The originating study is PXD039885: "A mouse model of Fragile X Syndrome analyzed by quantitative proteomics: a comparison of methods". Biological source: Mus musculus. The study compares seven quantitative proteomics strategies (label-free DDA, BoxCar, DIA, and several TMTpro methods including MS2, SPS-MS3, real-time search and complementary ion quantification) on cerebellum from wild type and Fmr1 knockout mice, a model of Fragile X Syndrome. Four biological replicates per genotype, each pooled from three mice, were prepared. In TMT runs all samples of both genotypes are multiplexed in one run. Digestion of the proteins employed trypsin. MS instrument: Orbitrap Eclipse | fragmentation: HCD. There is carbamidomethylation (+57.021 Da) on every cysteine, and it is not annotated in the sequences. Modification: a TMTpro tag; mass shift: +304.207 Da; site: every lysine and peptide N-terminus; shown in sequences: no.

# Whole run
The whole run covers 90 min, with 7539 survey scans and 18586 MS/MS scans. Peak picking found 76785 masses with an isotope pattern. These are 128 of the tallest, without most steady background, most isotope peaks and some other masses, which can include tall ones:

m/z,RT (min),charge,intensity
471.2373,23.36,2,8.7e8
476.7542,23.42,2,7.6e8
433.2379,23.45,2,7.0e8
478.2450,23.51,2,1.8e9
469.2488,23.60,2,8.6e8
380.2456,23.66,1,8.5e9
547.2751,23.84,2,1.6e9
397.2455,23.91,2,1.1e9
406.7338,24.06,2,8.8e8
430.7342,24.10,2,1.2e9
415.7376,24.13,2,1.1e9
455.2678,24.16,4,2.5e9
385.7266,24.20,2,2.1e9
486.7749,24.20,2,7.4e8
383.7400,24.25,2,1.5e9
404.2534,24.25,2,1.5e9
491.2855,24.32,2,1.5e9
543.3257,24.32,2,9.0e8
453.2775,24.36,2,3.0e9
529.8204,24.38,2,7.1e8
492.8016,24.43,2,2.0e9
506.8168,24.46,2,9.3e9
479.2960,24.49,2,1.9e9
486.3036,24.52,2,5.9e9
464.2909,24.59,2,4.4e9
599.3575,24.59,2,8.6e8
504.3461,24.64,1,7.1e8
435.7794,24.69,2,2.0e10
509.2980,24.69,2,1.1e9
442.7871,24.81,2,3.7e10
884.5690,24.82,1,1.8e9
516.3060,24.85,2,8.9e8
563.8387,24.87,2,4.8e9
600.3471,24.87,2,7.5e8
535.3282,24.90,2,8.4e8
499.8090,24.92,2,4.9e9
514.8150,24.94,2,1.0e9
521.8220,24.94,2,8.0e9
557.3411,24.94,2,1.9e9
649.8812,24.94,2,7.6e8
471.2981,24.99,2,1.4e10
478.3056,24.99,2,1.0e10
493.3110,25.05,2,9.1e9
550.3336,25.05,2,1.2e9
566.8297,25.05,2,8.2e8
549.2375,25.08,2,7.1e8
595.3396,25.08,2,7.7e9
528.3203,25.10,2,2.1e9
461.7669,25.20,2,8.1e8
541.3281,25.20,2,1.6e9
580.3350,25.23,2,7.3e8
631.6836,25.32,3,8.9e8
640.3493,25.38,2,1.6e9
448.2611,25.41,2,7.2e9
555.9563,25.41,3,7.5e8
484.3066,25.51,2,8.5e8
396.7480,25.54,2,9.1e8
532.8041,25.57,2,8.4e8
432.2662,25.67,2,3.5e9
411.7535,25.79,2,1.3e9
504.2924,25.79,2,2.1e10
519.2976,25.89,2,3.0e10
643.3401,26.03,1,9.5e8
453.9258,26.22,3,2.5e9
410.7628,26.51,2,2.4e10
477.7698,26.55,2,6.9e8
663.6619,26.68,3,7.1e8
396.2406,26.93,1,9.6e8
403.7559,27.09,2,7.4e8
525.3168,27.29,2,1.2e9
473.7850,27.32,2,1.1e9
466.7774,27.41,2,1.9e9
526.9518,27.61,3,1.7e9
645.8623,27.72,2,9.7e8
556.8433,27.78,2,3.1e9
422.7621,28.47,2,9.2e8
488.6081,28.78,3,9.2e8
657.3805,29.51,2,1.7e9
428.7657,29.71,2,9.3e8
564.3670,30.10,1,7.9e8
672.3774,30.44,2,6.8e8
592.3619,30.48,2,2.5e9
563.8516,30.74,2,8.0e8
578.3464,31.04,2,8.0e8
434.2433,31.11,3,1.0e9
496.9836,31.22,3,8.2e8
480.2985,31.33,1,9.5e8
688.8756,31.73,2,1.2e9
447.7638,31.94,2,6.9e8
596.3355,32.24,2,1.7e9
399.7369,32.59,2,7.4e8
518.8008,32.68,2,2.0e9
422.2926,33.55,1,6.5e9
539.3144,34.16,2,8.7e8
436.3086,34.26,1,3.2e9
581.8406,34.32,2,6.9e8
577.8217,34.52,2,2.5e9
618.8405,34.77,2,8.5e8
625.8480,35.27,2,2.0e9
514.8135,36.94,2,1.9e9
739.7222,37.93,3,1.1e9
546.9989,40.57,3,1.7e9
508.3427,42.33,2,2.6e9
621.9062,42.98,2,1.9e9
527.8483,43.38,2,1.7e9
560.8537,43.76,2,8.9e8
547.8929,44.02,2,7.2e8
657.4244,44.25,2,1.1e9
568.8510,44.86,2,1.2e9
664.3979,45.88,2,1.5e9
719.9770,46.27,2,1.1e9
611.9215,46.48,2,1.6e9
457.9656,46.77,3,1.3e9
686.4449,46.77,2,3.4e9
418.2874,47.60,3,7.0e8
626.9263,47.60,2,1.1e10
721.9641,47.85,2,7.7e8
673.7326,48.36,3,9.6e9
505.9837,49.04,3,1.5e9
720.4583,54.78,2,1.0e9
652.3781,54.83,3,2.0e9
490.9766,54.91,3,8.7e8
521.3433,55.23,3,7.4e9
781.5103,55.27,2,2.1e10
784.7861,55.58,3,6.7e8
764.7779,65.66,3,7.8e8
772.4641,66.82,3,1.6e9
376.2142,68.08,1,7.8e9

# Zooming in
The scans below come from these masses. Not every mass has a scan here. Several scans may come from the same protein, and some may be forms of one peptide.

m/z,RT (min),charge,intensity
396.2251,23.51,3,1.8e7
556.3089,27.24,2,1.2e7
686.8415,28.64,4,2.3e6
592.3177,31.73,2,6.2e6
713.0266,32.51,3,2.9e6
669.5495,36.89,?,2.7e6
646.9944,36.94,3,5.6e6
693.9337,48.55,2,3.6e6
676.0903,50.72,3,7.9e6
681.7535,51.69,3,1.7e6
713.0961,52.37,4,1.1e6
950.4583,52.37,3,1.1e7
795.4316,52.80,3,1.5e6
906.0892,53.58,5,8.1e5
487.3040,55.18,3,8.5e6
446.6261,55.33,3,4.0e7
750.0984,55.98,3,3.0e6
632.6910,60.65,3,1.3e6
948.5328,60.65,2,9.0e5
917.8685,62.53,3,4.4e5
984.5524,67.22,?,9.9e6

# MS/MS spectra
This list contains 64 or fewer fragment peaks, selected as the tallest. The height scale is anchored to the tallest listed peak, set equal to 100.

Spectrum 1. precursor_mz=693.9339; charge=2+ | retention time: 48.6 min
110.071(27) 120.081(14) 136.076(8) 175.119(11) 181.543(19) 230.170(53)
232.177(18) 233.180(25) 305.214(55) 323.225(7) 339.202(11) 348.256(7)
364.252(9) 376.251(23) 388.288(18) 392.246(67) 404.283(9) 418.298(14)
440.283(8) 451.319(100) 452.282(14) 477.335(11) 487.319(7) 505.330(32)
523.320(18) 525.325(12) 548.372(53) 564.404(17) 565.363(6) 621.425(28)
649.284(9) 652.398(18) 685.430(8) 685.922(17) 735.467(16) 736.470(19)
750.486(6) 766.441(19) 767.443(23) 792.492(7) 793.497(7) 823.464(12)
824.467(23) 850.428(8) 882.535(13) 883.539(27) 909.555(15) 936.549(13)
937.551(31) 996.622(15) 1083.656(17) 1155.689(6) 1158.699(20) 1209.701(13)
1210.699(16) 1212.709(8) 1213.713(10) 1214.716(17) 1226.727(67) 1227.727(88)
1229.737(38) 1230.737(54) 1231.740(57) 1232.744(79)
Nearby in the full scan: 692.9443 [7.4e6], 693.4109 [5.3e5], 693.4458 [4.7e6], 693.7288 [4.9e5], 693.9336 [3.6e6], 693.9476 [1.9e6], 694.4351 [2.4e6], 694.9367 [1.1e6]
Ion assignments: 451.319 [y1 +K]; 564.404 [y2 +L]; 621.425 [y3 +G]; 735.467 [y4 +N]; 882.535 [y5 +F]; 392.246 [b1 +S]; 505.330 [b2 +I]; 652.398 [b3 +F]; 766.441 [b4 +N]; 823.464 [b5 +G]; 936.549 [b6 +L]; 487.319 [b2-H2O]; 364.252 [a1]; 477.335 [a2]; 120.081 [immonium F]; 305.214 [intact tag]
Leading candidate: SIFNGLK
Probability correct: 99%
Next best: none
Protein: D-ribitol-5-phosphate cytidylyltransferase (Crppa, Q5RJG7)

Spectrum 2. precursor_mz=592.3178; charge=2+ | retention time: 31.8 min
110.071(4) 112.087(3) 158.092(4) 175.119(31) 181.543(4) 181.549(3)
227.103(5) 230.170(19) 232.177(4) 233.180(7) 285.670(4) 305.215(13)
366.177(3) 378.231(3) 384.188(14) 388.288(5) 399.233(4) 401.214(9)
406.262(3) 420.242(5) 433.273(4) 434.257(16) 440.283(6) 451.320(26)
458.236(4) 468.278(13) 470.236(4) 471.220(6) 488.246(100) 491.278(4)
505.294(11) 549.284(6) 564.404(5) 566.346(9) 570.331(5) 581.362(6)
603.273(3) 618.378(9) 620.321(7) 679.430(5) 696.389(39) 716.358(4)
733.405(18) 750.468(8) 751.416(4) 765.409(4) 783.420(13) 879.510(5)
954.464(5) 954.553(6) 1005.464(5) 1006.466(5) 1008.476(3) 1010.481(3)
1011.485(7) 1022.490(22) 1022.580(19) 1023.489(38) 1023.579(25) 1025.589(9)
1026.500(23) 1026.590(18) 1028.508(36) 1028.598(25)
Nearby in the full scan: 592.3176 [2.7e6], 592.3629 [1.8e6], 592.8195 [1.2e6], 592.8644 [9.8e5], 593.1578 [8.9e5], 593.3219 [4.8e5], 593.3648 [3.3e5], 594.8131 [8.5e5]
Ion assignments: 175.119 [y1 +R]; 401.214 [y3 +PE]; 488.246 [y4 +S]; 603.273 [y5 +D]; 716.358 [y6 +L]; 468.278 [b1 +Y]; 581.362 [b2 +L]; 696.389 [b3 +D]; 783.420 [b4 +S]; 158.092 [y1-NH3]; 384.188 [y3-NH3]; 470.236 [y4-H2O]; 471.220 [y4-NH3]; 765.409 [b4-H2O]; 440.283 [a1]; 112.087 [immonium R-NH3]; 305.215 [intact tag]
Leading candidate: YLDSPER
Probability correct: 99%
Next best: none
Protein: Serine/threonine-protein kinase VRK3 (Vrk3, Q8K3G5)

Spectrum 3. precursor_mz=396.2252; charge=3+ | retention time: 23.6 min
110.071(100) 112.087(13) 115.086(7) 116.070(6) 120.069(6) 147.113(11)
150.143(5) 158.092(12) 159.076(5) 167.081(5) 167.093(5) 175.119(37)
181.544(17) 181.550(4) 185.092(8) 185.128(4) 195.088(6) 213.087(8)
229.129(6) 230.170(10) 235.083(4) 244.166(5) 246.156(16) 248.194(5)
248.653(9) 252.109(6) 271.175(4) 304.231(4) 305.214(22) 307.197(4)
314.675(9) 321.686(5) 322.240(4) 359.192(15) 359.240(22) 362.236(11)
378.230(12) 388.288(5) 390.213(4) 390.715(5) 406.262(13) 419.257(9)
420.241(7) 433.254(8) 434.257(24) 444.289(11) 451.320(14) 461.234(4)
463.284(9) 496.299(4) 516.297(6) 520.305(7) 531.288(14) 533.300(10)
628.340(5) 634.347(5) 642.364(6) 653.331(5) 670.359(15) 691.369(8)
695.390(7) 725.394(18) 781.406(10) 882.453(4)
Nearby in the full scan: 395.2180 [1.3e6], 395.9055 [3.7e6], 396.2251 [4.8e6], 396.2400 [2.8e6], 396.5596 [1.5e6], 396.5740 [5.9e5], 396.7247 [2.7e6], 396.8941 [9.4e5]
Ion assignments: 175.119 [y1 +R]; 246.156 [y2 +A]; 359.240 [y3 +L]; 496.299 [y4 +H]; 248.653 [y4++]; 781.406 [y9]; 406.262 [b1 +T]; 463.284 [b2 +G]; 520.305 [b3 +G]; 634.347 [b5 +GG]; 691.369 [b6 +G]; 158.092 [y1-NH3]; 229.129 [y2-NH3]; 252.109 [int. GGH]; 110.071 [immonium H]; 112.087 [immonium R-NH3]; 305.214 [intact tag]
Leading candidate: TGGGGGHLAR
Probability correct: 99%
Next best: none
Protein: Bromodomain PHD finger transcription factor (Bptf, A2A654)

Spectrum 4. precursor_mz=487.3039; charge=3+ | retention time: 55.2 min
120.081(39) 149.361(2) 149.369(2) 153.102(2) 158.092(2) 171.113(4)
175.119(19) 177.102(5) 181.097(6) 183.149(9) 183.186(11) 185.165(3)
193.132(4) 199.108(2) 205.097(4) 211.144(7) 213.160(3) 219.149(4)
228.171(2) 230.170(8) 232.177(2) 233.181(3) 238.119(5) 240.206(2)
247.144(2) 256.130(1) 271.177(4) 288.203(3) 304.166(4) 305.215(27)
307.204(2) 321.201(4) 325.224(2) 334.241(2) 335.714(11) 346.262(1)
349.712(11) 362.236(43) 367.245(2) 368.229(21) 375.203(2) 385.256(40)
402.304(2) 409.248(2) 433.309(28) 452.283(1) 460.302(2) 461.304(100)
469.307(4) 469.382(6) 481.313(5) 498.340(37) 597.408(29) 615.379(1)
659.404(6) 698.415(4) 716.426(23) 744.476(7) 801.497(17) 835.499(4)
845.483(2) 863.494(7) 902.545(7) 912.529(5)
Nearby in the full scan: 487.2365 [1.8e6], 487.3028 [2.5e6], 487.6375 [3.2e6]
Ion assignments: 175.119 [y1 +R]; 288.203 [y2 +I]; 385.256 [y3 +P]; 193.132 [y3++]; 498.340 [y4 +L]; 597.408 [y5 +V]; 744.476 [y6 +F]; 801.497 [y7 +G]; 902.545 [y8 +T]; 362.236 [b1 +G]; 461.304 [b2 +V]; 659.404 [b4 +PT]; 716.426 [b5 +G]; 863.494 [b6 +F]; 158.092 [y1-NH3]; 271.177 [y2-NH3]; 367.245 [y3-H2O]; 368.229 [y3-NH3]; 481.313 [y4-NH3]; 698.415 [b5-H2O]; 845.483 [b6-H2O]; 334.241 [a1]; 433.309 [a2]; 835.499 [a6]; 171.113 [int. PT-CO]; 177.102 [int. GF-CO]; 181.097 [int. PT-H2O]; 183.149 [int. LP-CO]; 185.165 [int. VL-CO]; 199.108 [int. PT]; 205.097 [int. GF]; 211.144 [int. LP]; 213.160 [int. VL]; 219.149 [int. FV-CO]; 238.119 [int. PTG-H2O]; 247.144 [int. FV]; 256.130 [int. PTG]; 304.166 [int. GFV]; 120.081 [immonium F]; 305.215 [intact tag]
Leading candidate: GVPTGFVLPIR
Probability correct: 99%
Next best: none
Protein: C-1-tetrahydrofolate synthase, cytoplasmic (Mthfd1, Q922D8)

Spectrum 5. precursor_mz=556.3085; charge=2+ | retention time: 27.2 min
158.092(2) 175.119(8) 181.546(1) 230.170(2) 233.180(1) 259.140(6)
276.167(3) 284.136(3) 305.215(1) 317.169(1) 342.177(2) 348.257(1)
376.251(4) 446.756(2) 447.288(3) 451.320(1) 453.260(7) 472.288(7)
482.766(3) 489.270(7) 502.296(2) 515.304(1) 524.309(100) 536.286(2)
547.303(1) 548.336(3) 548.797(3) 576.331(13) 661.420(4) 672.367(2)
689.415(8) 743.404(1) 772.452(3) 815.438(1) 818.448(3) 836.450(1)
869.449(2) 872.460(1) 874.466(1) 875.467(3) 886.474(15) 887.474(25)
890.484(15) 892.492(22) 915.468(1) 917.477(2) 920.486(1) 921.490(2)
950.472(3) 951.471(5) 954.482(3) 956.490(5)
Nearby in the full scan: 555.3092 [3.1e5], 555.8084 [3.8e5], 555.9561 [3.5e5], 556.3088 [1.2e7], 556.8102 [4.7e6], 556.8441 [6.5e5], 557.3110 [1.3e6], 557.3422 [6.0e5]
Ion assignments: 175.119 [y1 +R]; 276.167 [y2 +T]; 536.286 [y4 +LM(+15.99)]; 376.251 [b1 +A]; 447.288 [b2 +A]; 576.331 [b3 +E]; 689.415 [b4 +L]; 836.450 [b5 +M(+15.99)]; 158.092 [y1-NH3]; 259.140 [y2-NH3]; 472.288 [y4-CH4SO]; 672.367 [y6-CH4SO]; 772.452 [b5-CH4SO]; 818.448 [b5-H2O]; 348.257 [a1]; 548.336 [a3]; 661.420 [a4]; 524.309 [prec-CH4SO++]; 547.303 [prec-H2O++]; 305.215 [intact tag]
Leading candidate: AAELM(+15.99)TR
Probability correct: 99%
Next best: none
Protein: Afadin (Afdn, Q9QZQ1)

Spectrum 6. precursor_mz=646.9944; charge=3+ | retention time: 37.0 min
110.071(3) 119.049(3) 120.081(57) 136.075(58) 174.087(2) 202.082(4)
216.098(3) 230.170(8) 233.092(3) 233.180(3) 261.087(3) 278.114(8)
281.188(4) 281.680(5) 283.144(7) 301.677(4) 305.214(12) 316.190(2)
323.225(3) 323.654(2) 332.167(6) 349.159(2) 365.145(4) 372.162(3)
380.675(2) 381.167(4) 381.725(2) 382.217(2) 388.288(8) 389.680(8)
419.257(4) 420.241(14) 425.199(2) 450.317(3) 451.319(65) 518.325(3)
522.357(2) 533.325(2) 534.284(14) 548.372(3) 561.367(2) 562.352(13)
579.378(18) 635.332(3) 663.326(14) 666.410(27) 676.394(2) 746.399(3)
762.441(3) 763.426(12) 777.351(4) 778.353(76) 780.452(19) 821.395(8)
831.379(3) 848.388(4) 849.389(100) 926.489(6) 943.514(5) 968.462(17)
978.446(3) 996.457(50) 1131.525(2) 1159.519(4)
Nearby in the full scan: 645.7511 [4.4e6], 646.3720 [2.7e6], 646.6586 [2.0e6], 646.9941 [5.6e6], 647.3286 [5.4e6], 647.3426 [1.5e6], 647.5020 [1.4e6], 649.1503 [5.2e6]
Ion assignments: 451.319 [y1 +K]; 579.378 [y2 +Q]; 666.410 [y3 +S]; 780.452 [y4 +N]; 943.514 [y5 +Y]; 420.241 [b1 +D]; 534.284 [b2 +N]; 663.326 [b3 +E]; 778.353 [b4 +D]; 849.389 [b5 +A]; 996.457 [b6 +F]; 1159.519 [b7 +Y]; 561.367 [y2-H2O]; 562.352 [y2-NH3]; 281.680 [y2-NH3++]; 762.441 [y4-H2O]; 763.426 [y4-NH3]; 381.725 [y4-H2O++]; 382.217 [y4-NH3++]; 926.489 [y5-NH3]; 831.379 [b5-H2O]; 978.446 [b6-H2O]; 635.332 [a3]; 821.395 [a5]; 968.462 [a6]; 1131.525 [a7]; 174.087 [int. NS-CO]; 202.082 [int. NS]; 216.098 [int. SQ]; 278.114 [int. YN]; 365.145 [int. YNS]; 120.081 [immonium F]; 136.075 [immonium Y]; 305.214 [intact tag]
Leading candidate: DNEDAFYNSQK
Probability correct: 99%
Next best: none
Protein: TBC1 domain family member 4 (Tbc1d4, Q8BYJ6)

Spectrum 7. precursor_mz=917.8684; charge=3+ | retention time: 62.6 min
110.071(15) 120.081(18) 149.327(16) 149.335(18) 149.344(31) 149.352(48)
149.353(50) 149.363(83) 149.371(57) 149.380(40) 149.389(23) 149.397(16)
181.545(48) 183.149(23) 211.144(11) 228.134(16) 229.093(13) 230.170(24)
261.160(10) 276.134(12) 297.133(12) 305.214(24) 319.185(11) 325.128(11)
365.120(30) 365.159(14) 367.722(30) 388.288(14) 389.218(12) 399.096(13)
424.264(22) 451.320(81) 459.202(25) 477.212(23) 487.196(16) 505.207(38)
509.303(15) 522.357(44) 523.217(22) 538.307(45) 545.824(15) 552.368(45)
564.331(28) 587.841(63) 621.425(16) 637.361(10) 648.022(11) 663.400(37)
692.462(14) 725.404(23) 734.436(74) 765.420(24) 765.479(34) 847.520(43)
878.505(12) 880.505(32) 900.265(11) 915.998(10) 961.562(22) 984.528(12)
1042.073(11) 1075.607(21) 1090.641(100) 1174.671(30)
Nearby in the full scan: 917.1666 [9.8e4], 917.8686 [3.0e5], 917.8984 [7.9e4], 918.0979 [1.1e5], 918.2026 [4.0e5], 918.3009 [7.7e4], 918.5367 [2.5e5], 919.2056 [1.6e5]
Ion assignments: 451.320 [y1 +K]; 552.368 [y2 +T]; 765.479 [y5 +GGV]; 880.505 [y6 +D]; 1090.641 [y8 +PI]; 545.824 [y8++]; 564.331 [b3 +STA]; 663.400 [b4 +V]; 734.436 [b5 +A]; 847.520 [b6 +L]; 961.562 [b7 +N]; 1075.607 [b8 +N]; 1174.671 [b9 +V]; 389.218 [int. QFL]; 120.081 [immonium F]; 305.214 [intact tag]
Leading candidate: STAVALNNVQFLVPIDGGVTK
Probability correct: 99%
Next best: none
Protein: SH3-containing GRB2-like protein 3-interacting protein 1 (Sgip1, Q8VD37)

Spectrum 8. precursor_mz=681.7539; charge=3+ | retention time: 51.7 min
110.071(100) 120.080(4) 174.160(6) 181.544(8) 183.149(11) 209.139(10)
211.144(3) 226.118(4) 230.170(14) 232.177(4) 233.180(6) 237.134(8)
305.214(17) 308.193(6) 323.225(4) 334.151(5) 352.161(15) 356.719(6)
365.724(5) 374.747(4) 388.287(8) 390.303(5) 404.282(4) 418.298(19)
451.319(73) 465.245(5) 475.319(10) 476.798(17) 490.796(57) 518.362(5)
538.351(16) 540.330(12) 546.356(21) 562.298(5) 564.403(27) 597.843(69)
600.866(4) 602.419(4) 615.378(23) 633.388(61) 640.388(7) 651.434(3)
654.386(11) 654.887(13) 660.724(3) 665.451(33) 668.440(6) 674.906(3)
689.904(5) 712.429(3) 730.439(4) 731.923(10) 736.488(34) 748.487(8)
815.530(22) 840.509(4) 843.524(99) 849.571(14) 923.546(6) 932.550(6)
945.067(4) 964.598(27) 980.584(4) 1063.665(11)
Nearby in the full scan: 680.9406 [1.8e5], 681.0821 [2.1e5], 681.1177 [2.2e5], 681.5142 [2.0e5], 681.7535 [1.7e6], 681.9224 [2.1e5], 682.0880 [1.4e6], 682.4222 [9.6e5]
Ion assignments: 451.319 [y1 +K]; 564.403 [y2 +L]; 665.451 [y3 +T]; 736.488 [y4 +A]; 849.571 [y5 +L]; 964.598 [y6 +D]; 1063.665 [y7 +V]; 600.866 [y8++ +H]; 418.298 [b1 +L]; 475.319 [b2 +G]; 546.356 [b3 +A]; 633.388 [b4 +S]; 730.439 [b5 +P]; 843.524 [b6 +L]; 980.584 [b7 +H]; 490.796 [b7++]; 540.330 [b8++ +V]; 597.843 [b9++ +D]; 654.386 [b10++ +L]; 689.904 [b11++ +A]; 615.378 [b4-H2O]; 712.429 [b5-H2O]; 390.303 [a1]; 518.362 [a3]; 815.530 [a6]; 183.149 [int. PL-CO]; 209.139 [int. HV-CO]; 211.144 [int. PL]; 237.134 [int. HV]; 352.161 [int. HVD]; 465.245 [int. LHVD]; 562.298 [int. PLHVD]; 110.071 [immonium H]; 305.214 [intact tag]; 654.887 [b10++ 13C]
Leading candidate: LGASPLHVDLATLK
Probability correct: 99%
Next best: none
Protein: V-type proton ATPase subunit S1 (Atp6ap1, Q9R1Q9)

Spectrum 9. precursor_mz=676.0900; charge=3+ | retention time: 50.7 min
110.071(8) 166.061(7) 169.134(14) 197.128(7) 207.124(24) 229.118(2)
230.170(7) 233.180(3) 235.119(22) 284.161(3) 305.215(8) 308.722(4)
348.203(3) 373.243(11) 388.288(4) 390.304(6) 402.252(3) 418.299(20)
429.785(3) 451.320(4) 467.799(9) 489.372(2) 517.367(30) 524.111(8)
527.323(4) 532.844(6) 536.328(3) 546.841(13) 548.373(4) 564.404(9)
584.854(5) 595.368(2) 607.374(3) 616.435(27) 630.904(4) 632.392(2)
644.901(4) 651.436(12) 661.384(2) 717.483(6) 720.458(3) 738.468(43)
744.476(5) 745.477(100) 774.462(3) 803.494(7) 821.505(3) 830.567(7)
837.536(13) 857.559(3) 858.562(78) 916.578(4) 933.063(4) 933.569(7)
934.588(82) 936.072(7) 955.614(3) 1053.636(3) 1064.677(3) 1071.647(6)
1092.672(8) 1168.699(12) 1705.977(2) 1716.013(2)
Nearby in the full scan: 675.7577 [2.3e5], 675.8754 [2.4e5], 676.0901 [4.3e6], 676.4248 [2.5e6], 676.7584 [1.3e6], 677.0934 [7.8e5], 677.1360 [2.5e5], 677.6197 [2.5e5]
Ion assignments: 564.404 [y2 +KL]; 651.436 [y3 +S]; 738.468 [y4 +S]; 837.536 [y5 +V]; 934.588 [y6 +P]; 467.799 [y6++]; 1071.647 [y7 +H]; 536.328 [y7++]; 1168.699 [y8 +P]; 584.854 [y8++]; 418.299 [b1 +L]; 517.367 [b2 +V]; 616.435 [b3 +V]; 745.477 [b4 +E]; 858.562 [b5 +L]; 955.614 [b6 +P]; 1092.672 [b7 +H]; 546.841 [b7++]; 595.368 [b8++ +P]; 644.901 [b9++ +V]; 720.458 [y4-H2O]; 916.578 [y6-H2O]; 1053.636 [y7-H2O]; 527.323 [y7-H2O++]; 632.392 [y9-H2O++]; 390.304 [a1]; 489.372 [a2]; 717.483 [a4]; 830.567 [a5]; 1064.677 [a7]; 169.134 [int. PV-CO]; 197.128 [int. PV]; 207.124 [int. PH-CO]; 229.118 [int. VE]; 235.119 [int. PH]; 284.161 [int. PVS]; 348.203 [int. LPH]; 607.374 [int. SSK]; 803.494 [int. PVSSK]; 110.071 [immonium H]; 305.215 [intact tag]
Leading candidate: LVVELPHPVSSKL
Probability correct: 99%
Next best: none
Protein: Prostaglandin reductase-3 (Ptgr3, Q8BGC4)

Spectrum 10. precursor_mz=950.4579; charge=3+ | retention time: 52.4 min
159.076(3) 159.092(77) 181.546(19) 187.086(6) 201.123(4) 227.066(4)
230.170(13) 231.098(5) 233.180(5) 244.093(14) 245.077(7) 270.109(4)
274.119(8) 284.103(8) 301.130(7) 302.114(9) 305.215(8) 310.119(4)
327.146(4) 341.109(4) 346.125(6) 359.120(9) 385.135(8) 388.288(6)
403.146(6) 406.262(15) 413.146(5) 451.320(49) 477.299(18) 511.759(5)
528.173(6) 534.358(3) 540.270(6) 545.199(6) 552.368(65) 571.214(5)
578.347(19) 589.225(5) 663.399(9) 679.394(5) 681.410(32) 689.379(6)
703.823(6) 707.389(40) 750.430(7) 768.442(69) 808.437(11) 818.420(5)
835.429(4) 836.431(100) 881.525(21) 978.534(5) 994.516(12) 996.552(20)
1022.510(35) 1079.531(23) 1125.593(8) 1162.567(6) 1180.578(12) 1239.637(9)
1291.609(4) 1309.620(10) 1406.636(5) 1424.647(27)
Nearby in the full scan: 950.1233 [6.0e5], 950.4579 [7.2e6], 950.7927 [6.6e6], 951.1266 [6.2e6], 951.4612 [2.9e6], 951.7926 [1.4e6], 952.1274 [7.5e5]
Ion assignments: 451.320 [y1 +K]; 552.368 [y2 +T]; 681.410 [y3 +E]; 768.442 [y4 +S]; 881.525 [y5 +L]; 996.552 [y6 +D]; 1125.593 [y7 +E]; 1239.637 [y8 +N]; 406.262 [b1 +T]; 477.299 [b2 +A]; 578.347 [b3 +T]; 707.389 [b4 +E]; 836.431 [b5 +E]; 1022.510 [b6 +W]; 1079.531 [b7 +G]; 1180.578 [b8 +T]; 1309.620 [b9 +E]; 1424.647 [b10 +D]; 534.358 [y2-H2O]; 663.399 [y3-H2O]; 750.430 [y4-H2O]; 978.534 [y6-H2O]; 689.379 [b4-H2O]; 818.420 [b5-H2O]; 1162.567 [b8-H2O]; 1291.609 [b9-H2O]; 1406.636 [b10-H2O]; 679.394 [a4]; 808.437 [a5]; 994.516 [a6]; 159.076 [int. GT]; 201.123 [int. LS]; 227.066 [int. ED-H2O]; 231.098 [int. TE]; 244.093 [int. NE]; 245.077 [int. ED]; 274.119 [int. DW-CO]; 301.130 [int. WN]; 302.114 [int. DW]; 341.109 [int. NED-H2O]; 346.125 [int. TED]; 359.120 [int. NED]; 403.146 [int. GTED]; 545.199 [int. EDWN]; 159.092 [immonium W]; 305.215 [intact tag]
Leading candidate: TATEEWGTEDWNEDLSETK
Probability correct: 99%
Next best: none
Protein: Ubiquitin-associated protein 2-like (Ubap2l, Q80X50)

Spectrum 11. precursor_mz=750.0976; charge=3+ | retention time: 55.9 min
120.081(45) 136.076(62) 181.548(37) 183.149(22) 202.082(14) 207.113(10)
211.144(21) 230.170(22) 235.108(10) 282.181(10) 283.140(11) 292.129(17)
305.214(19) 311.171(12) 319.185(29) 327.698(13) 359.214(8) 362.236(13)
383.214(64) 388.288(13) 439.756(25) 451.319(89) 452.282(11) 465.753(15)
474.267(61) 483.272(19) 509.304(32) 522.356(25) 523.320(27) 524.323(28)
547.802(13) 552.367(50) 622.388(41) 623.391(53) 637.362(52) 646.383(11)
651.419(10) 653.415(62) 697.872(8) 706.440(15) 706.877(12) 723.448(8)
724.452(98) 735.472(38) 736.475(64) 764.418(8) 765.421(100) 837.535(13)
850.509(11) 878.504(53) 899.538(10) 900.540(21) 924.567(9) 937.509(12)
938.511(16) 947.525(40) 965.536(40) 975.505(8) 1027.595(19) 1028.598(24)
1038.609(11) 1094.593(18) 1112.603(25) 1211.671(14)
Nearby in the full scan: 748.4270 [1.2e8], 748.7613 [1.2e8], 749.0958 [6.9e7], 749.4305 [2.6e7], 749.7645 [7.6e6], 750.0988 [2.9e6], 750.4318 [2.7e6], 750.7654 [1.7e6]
Ion assignments: nothing assigned
Leading candidate: no confident match
Several fragments fit a peptide of similar m/z: GFQQISFVNSIATTK, charge 3, m/z 750.43; its peaks: 451.319 [y1]; 509.304 [b2]; 552.367 [y2]; 637.362 [b3]; 653.415 [y3]; 724.452 [y4]; 765.421 [b4]; 837.535 [y5]; 878.504 [b5]; 924.567 [y6]; 965.536 [b6]; 1038.609 [y7]; 1112.603 [b7]; 1211.671 [b8]

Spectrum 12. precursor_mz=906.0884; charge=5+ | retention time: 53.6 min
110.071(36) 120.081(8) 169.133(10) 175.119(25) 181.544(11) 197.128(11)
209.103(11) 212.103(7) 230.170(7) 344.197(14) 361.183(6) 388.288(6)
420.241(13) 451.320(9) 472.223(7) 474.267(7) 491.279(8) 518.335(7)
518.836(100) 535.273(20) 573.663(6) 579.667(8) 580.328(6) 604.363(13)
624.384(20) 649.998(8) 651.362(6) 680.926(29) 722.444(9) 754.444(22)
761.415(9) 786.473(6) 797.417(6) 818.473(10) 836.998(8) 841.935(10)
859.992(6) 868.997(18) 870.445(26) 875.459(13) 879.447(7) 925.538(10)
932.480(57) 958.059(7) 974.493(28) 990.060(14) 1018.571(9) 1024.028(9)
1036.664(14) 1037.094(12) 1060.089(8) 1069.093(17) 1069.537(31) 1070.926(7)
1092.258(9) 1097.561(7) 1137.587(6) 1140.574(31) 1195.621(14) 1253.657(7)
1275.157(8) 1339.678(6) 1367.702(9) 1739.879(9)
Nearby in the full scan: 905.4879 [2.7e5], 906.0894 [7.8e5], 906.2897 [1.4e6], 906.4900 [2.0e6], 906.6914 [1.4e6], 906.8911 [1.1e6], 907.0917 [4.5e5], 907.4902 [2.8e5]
Ion assignments: 175.119 [y1 +R]; 361.183 [y3 +AD]; 474.267 [y4 +I]; 761.415 [y7 +SSI]; 875.459 [y8 +N]; 932.480 [y9 +G]; 1069.537 [y10 +H]; 535.273 [y10++]; 1140.574 [y11 +A]; 1253.657 [y12 +I]; 1367.702 [y13 +N]; 841.935 [y16++ +PFA]; 1739.879 [y17 +G]; 870.445 [y17++]; 974.493 [y19++ +HA]; 649.998 [y19+++]; 1024.028 [y20++ +V]; 1097.561 [y21++ +F]; 1195.621 [y23++ +PV]; 797.417 [y23+++]; 420.241 [b1 +D]; 491.279 [b2 +A]; 604.363 [b3 +I]; 1036.664 [b4 +K]; 518.836 [b4++]; 624.384 [b6++ +PN]; 680.926 [b7++ +L]; 754.444 [b8++ +M(+15.99)]; 818.473 [b9++ +Q]; 868.997 [b10++ +T]; 925.538 [b11++ +L]; 990.060 [b12++ +E]; 1018.571 [b13++ +G]; 1069.093 [b14++ +T]; 859.992 [b10-H2O++]; 1060.089 [b14-H2O++]; 169.133 [int. PV-CO]; 197.128 [int. PV]; 209.103 [int. HA]; 212.103 [int. PN]; 344.197 [int. PVF]; 472.223 [int. PNLM(+15.99)]; 580.328 [int. PVFVH]; 651.362 [int. PVFVHA]; 110.071 [immonium H]; 120.081 [immonium F]
Leading candidate: DAIKPNLM(+15.99)QTLEGTPVFVHAGPFANIAHGNSSIIADR
Probability correct: 99%
Next best: none
Protein: C-1-tetrahydrofolate synthase, cytoplasmic (Mthfd1, Q922D8)

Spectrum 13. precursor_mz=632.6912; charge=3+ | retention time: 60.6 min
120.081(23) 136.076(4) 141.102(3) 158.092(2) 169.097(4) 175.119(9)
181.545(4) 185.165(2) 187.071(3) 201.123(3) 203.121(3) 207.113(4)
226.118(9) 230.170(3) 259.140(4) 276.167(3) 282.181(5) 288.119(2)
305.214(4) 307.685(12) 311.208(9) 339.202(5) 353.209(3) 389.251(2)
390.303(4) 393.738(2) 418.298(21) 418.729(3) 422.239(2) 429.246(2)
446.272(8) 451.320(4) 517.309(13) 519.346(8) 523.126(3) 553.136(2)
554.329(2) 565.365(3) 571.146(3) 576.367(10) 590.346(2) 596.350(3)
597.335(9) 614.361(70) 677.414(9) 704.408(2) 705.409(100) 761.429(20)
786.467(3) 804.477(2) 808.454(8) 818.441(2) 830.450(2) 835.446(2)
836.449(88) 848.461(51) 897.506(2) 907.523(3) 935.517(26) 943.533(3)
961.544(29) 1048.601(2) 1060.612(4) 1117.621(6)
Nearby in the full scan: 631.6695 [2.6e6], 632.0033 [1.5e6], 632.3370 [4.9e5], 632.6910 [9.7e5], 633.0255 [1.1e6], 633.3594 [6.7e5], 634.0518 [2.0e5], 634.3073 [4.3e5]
Ion assignments: 175.119 [y1 +R]; 276.167 [y2 +T]; 389.251 [y3 +I]; 446.272 [y4 +G]; 517.309 [y5 +A]; 614.361 [y6 +P]; 307.685 [y6++]; 761.429 [y7 +F]; 848.461 [y8 +S]; 961.544 [y9 +L]; 1060.612 [y10 +V]; 418.298 [b1 +I]; 519.346 [b2 +T]; 576.367 [b3 +G]; 705.409 [b4 +E]; 836.449 [b5 +M]; 935.517 [b6 +V]; 1048.601 [b7 +L]; 158.092 [y1-NH3]; 259.140 [y2-NH3]; 429.246 [y4-NH3]; 596.350 [y6-H2O]; 597.335 [y6-NH3]; 830.450 [y8-H2O]; 943.533 [y9-H2O]; 818.441 [b5-H2O]; 1117.621 [b8-H2O]; 390.303 [a1]; 677.414 [a4]; 808.454 [a5]; 907.523 [a6]; 141.102 [int. PA-CO]; 169.097 [int. PA]; 187.071 [int. GE]; 201.123 [int. LS]; 226.118 [int. PAG]; 288.119 [int. TGE]; 339.202 [int. PAGI]; 120.081 [immonium F]; 305.214 [intact tag]
Leading candidate: ITGEMVLSFPAGITR
Probability correct: 99%
Next best: none
Protein: SH3-containing GRB2-like protein 3-interacting protein 1 (Sgip1, Q8VD37)

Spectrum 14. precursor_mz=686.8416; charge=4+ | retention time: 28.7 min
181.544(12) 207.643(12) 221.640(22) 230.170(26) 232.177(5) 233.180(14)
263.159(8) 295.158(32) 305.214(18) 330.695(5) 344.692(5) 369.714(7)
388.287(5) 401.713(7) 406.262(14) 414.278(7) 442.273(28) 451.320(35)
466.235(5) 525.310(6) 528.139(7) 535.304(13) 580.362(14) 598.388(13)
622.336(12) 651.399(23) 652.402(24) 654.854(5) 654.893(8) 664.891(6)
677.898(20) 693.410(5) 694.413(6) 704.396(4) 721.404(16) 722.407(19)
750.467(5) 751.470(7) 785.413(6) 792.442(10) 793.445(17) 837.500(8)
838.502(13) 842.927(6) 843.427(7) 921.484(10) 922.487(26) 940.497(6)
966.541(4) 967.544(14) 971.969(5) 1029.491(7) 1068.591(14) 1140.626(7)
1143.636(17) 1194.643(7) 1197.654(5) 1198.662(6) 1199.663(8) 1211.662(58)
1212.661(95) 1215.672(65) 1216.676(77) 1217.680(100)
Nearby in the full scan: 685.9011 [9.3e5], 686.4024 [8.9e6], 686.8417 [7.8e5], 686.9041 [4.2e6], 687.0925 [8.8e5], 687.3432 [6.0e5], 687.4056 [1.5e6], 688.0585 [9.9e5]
Ion assignments: 451.320 [y1 +K]; 598.388 [y2 +F]; 785.413 [y10++]; 842.927 [y11++ +D]; 971.969 [y13++ +EE]; 442.273 [b1 +H]; 221.640 [b1++]; 295.158 [b2++ +M(+15.99)]; 344.692 [b3++ +V]; 401.713 [b4++ +N]; 466.235 [b5++ +E]; 525.310 [b2-CH4SO]; 414.278 [a1]; 305.214 [intact tag]; 843.427 [y11++ 13C]
Leading candidate: HM(+15.99)VNEEDENQDRETVFK
Probability correct: 99%
Next best: none
Protein: Nexilin (Nexn, Q7TPW1)

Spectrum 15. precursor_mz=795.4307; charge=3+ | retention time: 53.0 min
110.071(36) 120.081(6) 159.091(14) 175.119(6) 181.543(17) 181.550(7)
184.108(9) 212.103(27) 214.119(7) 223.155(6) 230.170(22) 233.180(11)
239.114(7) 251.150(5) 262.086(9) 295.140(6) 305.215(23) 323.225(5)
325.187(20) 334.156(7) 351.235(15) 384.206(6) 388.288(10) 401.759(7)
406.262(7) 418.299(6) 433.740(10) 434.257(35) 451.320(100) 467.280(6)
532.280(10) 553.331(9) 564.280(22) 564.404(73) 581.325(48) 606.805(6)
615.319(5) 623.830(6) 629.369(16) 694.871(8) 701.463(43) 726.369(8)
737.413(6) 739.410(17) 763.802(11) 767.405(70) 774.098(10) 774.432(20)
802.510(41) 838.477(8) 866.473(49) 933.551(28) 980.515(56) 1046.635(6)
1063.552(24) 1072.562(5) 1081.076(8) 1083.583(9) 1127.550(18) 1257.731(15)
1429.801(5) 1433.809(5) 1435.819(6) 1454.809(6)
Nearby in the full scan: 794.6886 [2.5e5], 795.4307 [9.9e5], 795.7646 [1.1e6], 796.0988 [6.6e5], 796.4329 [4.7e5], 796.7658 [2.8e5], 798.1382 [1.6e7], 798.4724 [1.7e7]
Ion assignments: 451.320 [y1 +K]; 564.404 [y2 +L]; 701.463 [y3 +H]; 351.235 [y3++]; 802.510 [y4 +T]; 401.759 [y4++]; 933.551 [y5 +M]; 467.280 [y5++]; 1046.635 [y6 +L]; 1257.731 [y8 +PN]; 629.369 [y8++]; 434.257 [b1 +E]; 581.325 [b2 +F]; 767.405 [b3 +W]; 866.473 [b4 +V]; 980.515 [b5 +N]; 1127.550 [b6 +M(+15.99)]; 1454.809 [y10-CH4SO]; 1063.552 [b6-CH4SO]; 406.262 [a1]; 553.331 [a2]; 739.410 [a3]; 838.477 [a4]; 774.098 [prec-CH4SO+++]; 184.108 [int. PN-CO]; 212.103 [int. PN]; 214.119 [int. VN]; 223.155 [int. HL-CO]; 239.114 [int. TH]; 251.150 [int. HL]; 262.086 [int. NM(+15.99)]; 325.187 [int. PNL]; 334.156 [int. FW]; 110.071 [immonium H]; 120.081 [immonium F]; 159.091 [immonium W]; 305.215 [intact tag]; 774.432 [prec-CH4SO+++ 13C]
Leading candidate: EFWVNM(+15.99)PNLMTHLK
Probability correct: 99%
Next best: none
Protein: SH3-containing GRB2-like protein 3-interacting protein 1 (Sgip1, Q8VD37)

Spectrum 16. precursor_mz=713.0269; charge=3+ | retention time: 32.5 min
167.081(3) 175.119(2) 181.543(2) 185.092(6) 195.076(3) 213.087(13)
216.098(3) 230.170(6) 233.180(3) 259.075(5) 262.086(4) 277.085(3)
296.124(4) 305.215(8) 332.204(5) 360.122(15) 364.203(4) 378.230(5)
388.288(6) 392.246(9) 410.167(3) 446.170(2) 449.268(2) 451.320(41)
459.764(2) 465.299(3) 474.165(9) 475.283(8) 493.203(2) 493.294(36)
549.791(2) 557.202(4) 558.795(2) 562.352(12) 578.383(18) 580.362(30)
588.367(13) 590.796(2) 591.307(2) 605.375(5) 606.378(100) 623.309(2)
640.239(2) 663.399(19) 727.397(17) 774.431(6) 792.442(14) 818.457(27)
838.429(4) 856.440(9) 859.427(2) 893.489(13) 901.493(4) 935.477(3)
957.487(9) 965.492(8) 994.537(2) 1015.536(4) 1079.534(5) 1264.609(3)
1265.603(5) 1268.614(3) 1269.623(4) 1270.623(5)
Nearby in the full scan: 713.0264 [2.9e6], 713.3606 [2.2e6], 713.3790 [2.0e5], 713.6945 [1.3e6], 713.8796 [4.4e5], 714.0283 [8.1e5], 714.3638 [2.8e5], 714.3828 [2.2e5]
Ion assignments: 451.320 [y1 +K]; 580.362 [y2 +E]; 727.397 [y3 +M(+15.99)]; 364.203 [y3++]; 856.440 [y4 +E]; 957.487 [y5 +T]; 392.246 [b1 +S]; 493.294 [b2 +T]; 606.378 [b3 +L]; 818.457 [b5 +PD]; 965.492 [b6 +M(+15.99)]; 1079.534 [b7 +N]; 562.352 [y2-H2O]; 663.399 [y3-CH4SO]; 332.204 [y3-CH4SO++]; 792.442 [y4-CH4SO]; 838.429 [y4-H2O]; 893.489 [y5-CH4SO]; 994.537 [y6-CH4SO]; 475.283 [b2-H2O]; 588.367 [b3-H2O]; 901.493 [b6-CH4SO]; 1015.536 [b7-CH4SO]; 1264.609 [b9-NH3]; 465.299 [a2]; 578.383 [a3]; 185.092 [int. PD-CO]; 213.087 [int. PD]; 216.098 [int. NT]; 259.075 [int. EM(+15.99)-H2O]; 262.086 [int. M(+15.99)N]; 277.085 [int. EM(+15.99)]; 360.122 [int. PDM(+15.99)]; 474.165 [int. PDM(+15.99)N]; 305.215 [intact tag]
Leading candidate: STLPDM(+15.99)NTTEM(+15.99)EK
Probability correct: 99%
Next best: none
Protein: TBC1 domain family member 4 (Tbc1d4, Q8BYJ6)

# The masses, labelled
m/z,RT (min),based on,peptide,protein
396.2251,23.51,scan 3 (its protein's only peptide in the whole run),TGGGGGHLAR,Bptf (rests on one peptide)
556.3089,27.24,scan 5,AAELM(+15.99)TR,Afdn
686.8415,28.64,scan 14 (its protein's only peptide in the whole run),HM(+15.99)VNEEDENQDRETVFK,Nexn (rests on one peptide)
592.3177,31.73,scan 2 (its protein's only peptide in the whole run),YLDSPER,Vrk3 (rests on one peptide)
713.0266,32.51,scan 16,STLPDM(+15.99)NTTEM(+15.99)EK,Tbc1d4
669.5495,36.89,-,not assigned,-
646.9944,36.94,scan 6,DNEDAFYNSQK,Tbc1d4
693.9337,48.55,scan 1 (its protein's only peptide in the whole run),SIFNGLK,Crppa (rests on one peptide)
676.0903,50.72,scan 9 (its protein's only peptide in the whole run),LVVELPHPVSSKL,Ptgr3 (rests on one peptide)
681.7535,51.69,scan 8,LGASPLHVDLATLK,Atp6ap1
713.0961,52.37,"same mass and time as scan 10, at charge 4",TATEEWGTEDWNEDLSETK,Ubap2l
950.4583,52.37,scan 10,TATEEWGTEDWNEDLSETK,Ubap2l
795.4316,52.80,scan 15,EFWVNM(+15.99)PNLMTHLK,Sgip1
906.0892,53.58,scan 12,DAIKPNLM(+15.99)QTLEGTPVFVHAGPFANIAHGNSSIIADR,Mthfd1
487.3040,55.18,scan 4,GVPTGFVLPIR,Mthfd1
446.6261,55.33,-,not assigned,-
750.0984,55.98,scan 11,not assigned,-
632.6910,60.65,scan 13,ITGEMVLSFPAGITR,Sgip1
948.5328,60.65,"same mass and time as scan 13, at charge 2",ITGEMVLSFPAGITR,Sgip1
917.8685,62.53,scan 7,STAVALNNVQFLVPIDGGVTK,Sgip1
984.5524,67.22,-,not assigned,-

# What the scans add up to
- Scans 4 and 12: 2 peptides of C-1-tetrahydrofolate synthase, cytoplasmic (Mthfd1, Q922D8). These scans cover residues 617-653 and 879-889 of its 935 residues.
- Scans 6 and 16: 2 peptides of TBC1 domain family member 4 (Tbc1d4, Q8BYJ6). These scans cover residues 191-201 and 1155-1167 of its 1307 residues.
- Scans 7, 13 and 15: 3 peptides of SH3-containing GRB2-like protein 3-interacting protein 1 (Sgip1, Q8VD37). These scans cover residues 564-578, 622-635 and 693-713 of its 806 residues.